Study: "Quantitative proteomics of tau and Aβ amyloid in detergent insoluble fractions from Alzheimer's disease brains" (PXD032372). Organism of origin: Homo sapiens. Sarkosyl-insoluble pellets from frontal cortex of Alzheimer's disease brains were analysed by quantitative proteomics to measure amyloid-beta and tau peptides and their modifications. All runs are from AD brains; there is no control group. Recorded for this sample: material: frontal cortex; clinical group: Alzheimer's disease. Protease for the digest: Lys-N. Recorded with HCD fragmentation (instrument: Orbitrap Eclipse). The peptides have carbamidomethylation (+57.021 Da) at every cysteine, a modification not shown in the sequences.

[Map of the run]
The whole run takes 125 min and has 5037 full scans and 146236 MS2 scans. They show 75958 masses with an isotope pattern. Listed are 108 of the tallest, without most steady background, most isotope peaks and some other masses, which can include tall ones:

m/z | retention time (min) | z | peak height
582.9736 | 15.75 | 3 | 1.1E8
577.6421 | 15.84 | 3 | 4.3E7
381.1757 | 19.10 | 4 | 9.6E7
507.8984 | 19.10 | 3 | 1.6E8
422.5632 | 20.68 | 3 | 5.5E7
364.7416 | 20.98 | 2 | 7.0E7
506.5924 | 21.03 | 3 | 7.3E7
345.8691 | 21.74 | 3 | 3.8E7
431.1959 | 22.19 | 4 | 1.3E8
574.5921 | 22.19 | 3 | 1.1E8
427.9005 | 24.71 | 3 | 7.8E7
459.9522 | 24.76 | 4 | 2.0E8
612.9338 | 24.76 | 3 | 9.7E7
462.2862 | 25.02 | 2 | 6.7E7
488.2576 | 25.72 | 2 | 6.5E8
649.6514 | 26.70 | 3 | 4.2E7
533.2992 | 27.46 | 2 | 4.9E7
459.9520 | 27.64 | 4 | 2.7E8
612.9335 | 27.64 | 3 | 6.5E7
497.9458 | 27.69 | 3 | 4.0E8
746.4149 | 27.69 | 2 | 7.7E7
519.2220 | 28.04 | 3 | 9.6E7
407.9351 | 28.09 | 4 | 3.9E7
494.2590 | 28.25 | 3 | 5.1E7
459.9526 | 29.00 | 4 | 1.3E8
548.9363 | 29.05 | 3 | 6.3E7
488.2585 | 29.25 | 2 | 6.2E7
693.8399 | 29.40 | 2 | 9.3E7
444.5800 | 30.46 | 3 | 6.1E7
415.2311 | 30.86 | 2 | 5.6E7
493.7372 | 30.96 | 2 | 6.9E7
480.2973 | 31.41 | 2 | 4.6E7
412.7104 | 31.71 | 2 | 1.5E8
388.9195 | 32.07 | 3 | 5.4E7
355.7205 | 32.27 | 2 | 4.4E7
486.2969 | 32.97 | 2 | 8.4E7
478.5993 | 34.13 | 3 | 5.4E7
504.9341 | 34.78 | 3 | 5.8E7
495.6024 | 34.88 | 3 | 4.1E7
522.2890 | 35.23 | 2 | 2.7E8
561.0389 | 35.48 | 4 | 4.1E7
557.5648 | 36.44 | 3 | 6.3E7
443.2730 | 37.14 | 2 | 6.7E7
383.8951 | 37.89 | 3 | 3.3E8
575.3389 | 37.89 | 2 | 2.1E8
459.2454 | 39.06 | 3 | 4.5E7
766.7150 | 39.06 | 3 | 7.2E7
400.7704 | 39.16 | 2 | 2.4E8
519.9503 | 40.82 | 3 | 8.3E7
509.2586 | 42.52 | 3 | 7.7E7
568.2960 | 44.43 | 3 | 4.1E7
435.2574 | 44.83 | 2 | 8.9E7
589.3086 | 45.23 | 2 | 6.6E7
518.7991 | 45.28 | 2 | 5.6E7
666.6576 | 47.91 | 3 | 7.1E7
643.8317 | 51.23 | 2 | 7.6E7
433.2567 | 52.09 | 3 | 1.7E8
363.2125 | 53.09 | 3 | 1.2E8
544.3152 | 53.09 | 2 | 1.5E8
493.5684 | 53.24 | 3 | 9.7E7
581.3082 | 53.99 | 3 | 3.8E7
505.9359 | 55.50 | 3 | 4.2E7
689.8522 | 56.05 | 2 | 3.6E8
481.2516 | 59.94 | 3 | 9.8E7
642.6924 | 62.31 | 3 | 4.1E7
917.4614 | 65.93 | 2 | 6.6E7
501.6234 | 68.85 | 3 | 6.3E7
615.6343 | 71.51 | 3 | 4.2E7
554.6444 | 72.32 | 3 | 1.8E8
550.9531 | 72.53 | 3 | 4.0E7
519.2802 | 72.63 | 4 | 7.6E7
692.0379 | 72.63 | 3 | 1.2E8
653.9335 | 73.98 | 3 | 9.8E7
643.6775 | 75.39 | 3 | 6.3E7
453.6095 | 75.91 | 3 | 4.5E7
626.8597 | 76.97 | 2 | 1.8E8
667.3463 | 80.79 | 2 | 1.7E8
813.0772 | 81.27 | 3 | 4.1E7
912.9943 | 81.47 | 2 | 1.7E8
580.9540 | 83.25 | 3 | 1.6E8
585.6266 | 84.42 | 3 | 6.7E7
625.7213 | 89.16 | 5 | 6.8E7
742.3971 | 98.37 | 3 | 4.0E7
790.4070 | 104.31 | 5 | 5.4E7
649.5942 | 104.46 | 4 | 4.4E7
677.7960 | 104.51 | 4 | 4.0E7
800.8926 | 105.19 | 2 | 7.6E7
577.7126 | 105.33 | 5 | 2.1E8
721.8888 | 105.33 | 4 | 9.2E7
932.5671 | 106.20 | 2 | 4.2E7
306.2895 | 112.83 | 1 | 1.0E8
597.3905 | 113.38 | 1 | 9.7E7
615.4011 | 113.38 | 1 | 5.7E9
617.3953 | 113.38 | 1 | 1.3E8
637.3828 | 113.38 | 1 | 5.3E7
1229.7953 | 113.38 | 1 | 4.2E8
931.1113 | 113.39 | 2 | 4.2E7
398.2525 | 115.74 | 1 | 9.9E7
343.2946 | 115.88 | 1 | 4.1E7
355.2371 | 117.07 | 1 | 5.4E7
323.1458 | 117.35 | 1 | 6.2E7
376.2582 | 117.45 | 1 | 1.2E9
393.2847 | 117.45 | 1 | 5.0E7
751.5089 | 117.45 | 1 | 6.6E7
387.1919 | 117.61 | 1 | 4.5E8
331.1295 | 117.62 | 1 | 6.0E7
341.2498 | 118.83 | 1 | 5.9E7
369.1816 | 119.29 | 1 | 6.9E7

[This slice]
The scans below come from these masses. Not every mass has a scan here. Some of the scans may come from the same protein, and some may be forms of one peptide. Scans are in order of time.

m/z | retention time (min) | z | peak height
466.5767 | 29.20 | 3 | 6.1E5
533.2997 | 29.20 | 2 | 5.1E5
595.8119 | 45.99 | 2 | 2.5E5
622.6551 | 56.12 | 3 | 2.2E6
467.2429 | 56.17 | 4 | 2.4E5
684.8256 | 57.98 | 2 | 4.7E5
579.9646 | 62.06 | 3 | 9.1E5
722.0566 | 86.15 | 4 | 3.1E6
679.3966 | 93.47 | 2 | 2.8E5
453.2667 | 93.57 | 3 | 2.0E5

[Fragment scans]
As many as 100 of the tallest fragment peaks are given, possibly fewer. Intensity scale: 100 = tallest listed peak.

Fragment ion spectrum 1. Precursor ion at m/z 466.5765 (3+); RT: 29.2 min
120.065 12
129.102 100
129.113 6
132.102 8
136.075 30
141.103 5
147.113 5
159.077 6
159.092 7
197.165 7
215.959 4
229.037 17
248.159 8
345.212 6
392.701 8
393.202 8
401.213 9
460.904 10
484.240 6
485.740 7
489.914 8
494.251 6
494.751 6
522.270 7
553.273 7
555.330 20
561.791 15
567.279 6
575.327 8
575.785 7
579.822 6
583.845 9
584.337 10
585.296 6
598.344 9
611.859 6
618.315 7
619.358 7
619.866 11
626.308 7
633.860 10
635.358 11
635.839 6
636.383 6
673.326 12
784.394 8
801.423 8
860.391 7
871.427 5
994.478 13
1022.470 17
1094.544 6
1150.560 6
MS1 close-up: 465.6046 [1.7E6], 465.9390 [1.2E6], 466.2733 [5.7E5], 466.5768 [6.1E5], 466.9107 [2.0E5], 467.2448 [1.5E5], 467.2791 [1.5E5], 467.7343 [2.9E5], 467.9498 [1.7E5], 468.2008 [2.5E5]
Likeliest peptide: KGSLSRGDWYKT (probable)
Source protein: NADH dehydrogenase [ubiquinone] flavoprotein 1, mitochondrial (NDUFV1, P49821)
Annotation: y1 120.065; immonium R 129.113; immonium Y 136.075; immonium W 159.092; y2 248.159; b8-NH3²⁺ 392.701; b8-NH3²⁺+i 393.202; b8²⁺ 401.213; precursor-NH3³⁺ 460.904; b9-NH3²⁺ 485.740; b9²⁺ 494.251; b9²⁺+i 494.751; b10²⁺ 575.785; y11-H2O²⁺ 626.308; b8-NH3 784.394; b8 801.423; y8-H2O 994.478; b10 1150.560

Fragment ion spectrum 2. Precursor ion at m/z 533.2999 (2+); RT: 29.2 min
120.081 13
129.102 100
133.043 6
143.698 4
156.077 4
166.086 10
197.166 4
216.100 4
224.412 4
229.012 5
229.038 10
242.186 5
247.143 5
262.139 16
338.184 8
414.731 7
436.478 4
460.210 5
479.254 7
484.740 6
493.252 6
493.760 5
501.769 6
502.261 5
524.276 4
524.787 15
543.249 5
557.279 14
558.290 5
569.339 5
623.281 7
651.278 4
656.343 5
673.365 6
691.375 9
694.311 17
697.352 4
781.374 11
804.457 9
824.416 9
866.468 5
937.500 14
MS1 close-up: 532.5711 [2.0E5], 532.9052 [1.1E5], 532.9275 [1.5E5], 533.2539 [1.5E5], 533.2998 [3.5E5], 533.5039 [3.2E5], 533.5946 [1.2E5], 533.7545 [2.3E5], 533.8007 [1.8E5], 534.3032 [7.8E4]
Likeliest peptide: KAYNTLIKD (secure)
Source protein: Carnitine O-acetyltransferase (CRAT, P43155)
Annotation: y2 262.139; b4-NH3 460.210; precursor-NH3²⁺ 524.787; b6-H2O 673.365; b6 691.375; b7 804.457; y7 866.468; y8 937.500

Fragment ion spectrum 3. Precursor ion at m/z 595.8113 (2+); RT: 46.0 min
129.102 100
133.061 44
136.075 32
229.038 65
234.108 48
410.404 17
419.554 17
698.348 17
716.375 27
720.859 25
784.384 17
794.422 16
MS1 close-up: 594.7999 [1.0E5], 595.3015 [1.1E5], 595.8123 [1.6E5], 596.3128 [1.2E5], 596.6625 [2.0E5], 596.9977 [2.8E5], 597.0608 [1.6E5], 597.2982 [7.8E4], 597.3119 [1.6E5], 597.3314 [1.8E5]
Likeliest peptide: KIWNSSLQTN (probable)
Source protein: Carnitine O-acetyltransferase (CRAT, P43155)
Annotation: y1 133.061; y2 234.108; b6 716.375

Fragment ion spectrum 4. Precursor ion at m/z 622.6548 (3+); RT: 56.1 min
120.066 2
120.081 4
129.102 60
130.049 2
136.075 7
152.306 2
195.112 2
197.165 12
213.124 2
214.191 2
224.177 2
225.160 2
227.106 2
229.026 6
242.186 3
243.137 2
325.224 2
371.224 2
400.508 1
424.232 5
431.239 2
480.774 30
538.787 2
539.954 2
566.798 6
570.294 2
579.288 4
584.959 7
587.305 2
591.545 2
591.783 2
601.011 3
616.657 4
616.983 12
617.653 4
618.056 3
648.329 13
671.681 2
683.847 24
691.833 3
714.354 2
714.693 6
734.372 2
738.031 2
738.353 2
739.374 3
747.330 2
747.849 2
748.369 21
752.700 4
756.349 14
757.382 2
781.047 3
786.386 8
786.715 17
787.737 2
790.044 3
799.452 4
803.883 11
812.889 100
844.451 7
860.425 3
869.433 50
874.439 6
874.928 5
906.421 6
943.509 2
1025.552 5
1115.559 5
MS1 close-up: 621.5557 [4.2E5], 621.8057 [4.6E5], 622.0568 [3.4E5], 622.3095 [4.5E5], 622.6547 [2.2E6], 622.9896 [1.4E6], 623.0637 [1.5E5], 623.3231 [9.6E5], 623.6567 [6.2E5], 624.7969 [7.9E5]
Likeliest peptide: KIEEAYGDVSGLCRRL (secure)
Source protein: Plasma membrane calcium-transporting ATPase 3 (ATP2B3, Q16720)
Annotation: immonium Y 136.075; a2 214.191; b2-H2O 224.177; b2-NH3 225.160; b2 242.186; y7²⁺ 431.239; y8²⁺ 480.774; y10²⁺ 566.798; y4-NH3 587.305; precursor-H2O³⁺ 616.657; precursor-NH3³⁺ 616.983; y11²⁺ 648.329; y12²⁺ 683.847; b6 734.372; y13²⁺ 748.369; y14-H2O²⁺ 803.883; y14²⁺ 812.889; y7-NH3 844.451; y15-H2O²⁺ 860.425; y15²⁺ 869.433; b8 906.421; y8-NH3 943.509; y10-NH3 1115.559

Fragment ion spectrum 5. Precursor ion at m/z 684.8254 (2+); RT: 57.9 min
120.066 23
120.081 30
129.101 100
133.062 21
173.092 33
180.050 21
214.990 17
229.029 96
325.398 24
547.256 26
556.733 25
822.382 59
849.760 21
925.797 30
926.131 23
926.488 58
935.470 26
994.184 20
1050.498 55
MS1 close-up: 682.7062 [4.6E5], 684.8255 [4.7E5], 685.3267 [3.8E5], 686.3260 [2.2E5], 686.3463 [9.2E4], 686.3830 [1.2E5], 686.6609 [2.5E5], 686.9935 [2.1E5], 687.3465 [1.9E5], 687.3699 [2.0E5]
Likeliest peptide: KDGVM[+15.9949]FQIDQAT (probable)
Source protein: Mammalian ependymin-related protein 1 (EPDR1, Q9UM22)
Annotation: y1 120.066; immonium F 120.081; y2-H2O 173.092; b5 547.256; b7 822.382; b8 935.470; b9 1050.498

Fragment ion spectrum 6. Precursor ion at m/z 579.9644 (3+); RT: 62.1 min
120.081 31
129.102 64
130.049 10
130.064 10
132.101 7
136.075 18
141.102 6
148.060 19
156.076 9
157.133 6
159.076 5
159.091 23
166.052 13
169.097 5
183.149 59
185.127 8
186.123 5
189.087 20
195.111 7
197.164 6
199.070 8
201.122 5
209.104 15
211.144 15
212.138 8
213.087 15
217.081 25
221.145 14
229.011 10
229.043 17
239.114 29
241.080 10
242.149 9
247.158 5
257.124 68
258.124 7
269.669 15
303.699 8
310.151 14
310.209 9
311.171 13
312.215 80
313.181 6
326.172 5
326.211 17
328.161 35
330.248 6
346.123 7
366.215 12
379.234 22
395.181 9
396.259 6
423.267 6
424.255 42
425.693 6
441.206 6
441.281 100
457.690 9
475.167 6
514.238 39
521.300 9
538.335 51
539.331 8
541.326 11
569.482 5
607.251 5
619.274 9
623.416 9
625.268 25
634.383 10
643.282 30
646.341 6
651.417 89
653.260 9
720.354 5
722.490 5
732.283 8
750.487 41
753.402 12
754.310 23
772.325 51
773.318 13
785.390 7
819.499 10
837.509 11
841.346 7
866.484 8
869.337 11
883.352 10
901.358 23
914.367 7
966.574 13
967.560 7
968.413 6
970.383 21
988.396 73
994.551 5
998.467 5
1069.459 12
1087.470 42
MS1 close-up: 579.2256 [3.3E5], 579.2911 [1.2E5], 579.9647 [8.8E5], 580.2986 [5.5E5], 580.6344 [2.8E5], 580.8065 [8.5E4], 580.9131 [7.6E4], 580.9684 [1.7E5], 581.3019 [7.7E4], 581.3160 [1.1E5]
Likeliest peptide: KALQPIVSEEEWAHT (secure)
Source protein: Carnitine O-acetyltransferase (CRAT, P43155)
Annotation: int AL-CO 157.133; immonium W 159.091; int PI-CO 183.149; int AL 185.127; int SE-CO 189.087; int SE-H2O 199.070; int AH 209.104; int PI 211.144; b4-H2O²⁺ 212.138; int SE 217.081; b4²⁺ 221.145; y2-H2O 239.114; int LQ 242.149; y2 257.124; int WA 258.124; b5²⁺ 269.669; y3-H2O 310.151; int PIV 310.209; b6²⁺ 326.211; y3 328.161; int SEE 346.123; int WAH 395.181; b4-H2O 423.267; b4-NH3 424.255; b4 441.281; int SEEE 475.167; y4 514.238; b5-NH3 521.300; b5 538.335; y5-H2O 625.268; b6-NH3 634.383; y5 643.282; b6 651.417; a7 722.490; b7 750.487; y6-H2O 754.310; y6 772.325; b8-H2O 819.499; b8 837.509; y7-H2O 883.352; y7 901.358; b9 966.574; y8-H2O 970.383; y8 988.396; y9-H2O 1069.459; y9 1087.470

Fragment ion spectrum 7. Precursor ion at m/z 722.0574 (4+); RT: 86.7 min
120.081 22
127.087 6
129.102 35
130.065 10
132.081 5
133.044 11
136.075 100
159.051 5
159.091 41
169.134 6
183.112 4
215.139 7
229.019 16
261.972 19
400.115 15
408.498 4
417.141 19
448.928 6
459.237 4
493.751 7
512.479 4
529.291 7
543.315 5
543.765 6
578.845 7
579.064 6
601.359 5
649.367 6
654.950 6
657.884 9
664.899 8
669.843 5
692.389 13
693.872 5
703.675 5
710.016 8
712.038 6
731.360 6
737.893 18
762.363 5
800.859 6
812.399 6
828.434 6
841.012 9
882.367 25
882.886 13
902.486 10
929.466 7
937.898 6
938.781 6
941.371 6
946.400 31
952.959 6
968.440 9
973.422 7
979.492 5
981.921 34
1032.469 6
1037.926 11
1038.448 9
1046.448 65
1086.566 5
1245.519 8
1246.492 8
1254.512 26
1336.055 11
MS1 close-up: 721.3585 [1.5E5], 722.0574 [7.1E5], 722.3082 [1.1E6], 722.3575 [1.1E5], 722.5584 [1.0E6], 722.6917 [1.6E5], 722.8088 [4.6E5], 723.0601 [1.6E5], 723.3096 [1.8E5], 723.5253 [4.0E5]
Likeliest peptide: unidentified

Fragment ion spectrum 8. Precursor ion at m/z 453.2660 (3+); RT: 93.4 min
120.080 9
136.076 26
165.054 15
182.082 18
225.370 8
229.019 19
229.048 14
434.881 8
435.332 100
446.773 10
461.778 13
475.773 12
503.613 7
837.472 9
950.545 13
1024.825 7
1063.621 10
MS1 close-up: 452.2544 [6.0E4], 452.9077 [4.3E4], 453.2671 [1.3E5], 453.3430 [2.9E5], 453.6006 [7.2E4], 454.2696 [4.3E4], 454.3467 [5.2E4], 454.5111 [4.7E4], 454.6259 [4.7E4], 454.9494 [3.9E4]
Likeliest peptide: KRLFEYILLY (probable)
Source protein: Mammalian ependymin-related protein 1 (EPDR1, Q9UM22)
Annotation: immonium F 120.080; immonium Y 136.076; y1 182.082; b7²⁺ 475.773; b6 837.472; b7 950.545; b8 1063.621

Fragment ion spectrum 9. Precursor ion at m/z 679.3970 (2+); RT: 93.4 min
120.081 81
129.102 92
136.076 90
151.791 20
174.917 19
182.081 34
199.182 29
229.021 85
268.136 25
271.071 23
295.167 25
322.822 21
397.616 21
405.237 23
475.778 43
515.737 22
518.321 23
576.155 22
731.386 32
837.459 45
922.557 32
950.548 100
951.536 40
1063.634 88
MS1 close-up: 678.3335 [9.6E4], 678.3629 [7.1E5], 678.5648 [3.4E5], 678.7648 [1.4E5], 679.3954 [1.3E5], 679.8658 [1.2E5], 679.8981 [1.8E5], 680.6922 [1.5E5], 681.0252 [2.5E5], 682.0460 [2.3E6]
The same neutral mass as scan 8, in a different charge state and at about the same time. Shared peaks include that scan's b6, b7, b7²⁺, b8 and y1.
Likeliest peptide: KRLFEYILLY (probable)
Source protein: Mammalian ependymin-related protein 1 (EPDR1, Q9UM22)
Annotation: immonium F 120.081; immonium Y 136.076; y1 182.081; y2 295.167; b7²⁺ 475.778; b6 837.459; a7 922.557; b7 950.548; b8 1063.634

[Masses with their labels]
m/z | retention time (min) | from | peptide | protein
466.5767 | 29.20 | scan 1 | KGSLSRGDWYKT | NDUFV1
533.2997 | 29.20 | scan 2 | KAYNTLIKD | CRAT
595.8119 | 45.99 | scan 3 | KIWNSSLQTN | CRAT
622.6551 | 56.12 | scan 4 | KIEEAYGDVSGLCRRL | ATP2B3
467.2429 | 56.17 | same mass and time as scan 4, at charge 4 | KIEEAYGDVSGLCRRL | ATP2B3
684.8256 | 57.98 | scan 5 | KDGVM[+15.9949]FQIDQAT | EPDR1
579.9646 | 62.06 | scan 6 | KALQPIVSEEEWAHT | CRAT
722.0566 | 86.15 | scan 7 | unknown | -
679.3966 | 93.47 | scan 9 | KRLFEYILLY | EPDR1
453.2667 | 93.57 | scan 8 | KRLFEYILLY | EPDR1

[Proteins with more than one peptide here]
- Scans 2, 3 and 6: 3 peptides of Carnitine O-acetyltransferase (CRAT, P43155). These scans cover residues 52-66, 235-244 and 261-269 of its 626 residues.
- Scans 5, 8 and 9: 2 peptides of Mammalian ependymin-related protein 1 (EPDR1, Q9UM22). These scans cover residues 89-110 of its 224 residues.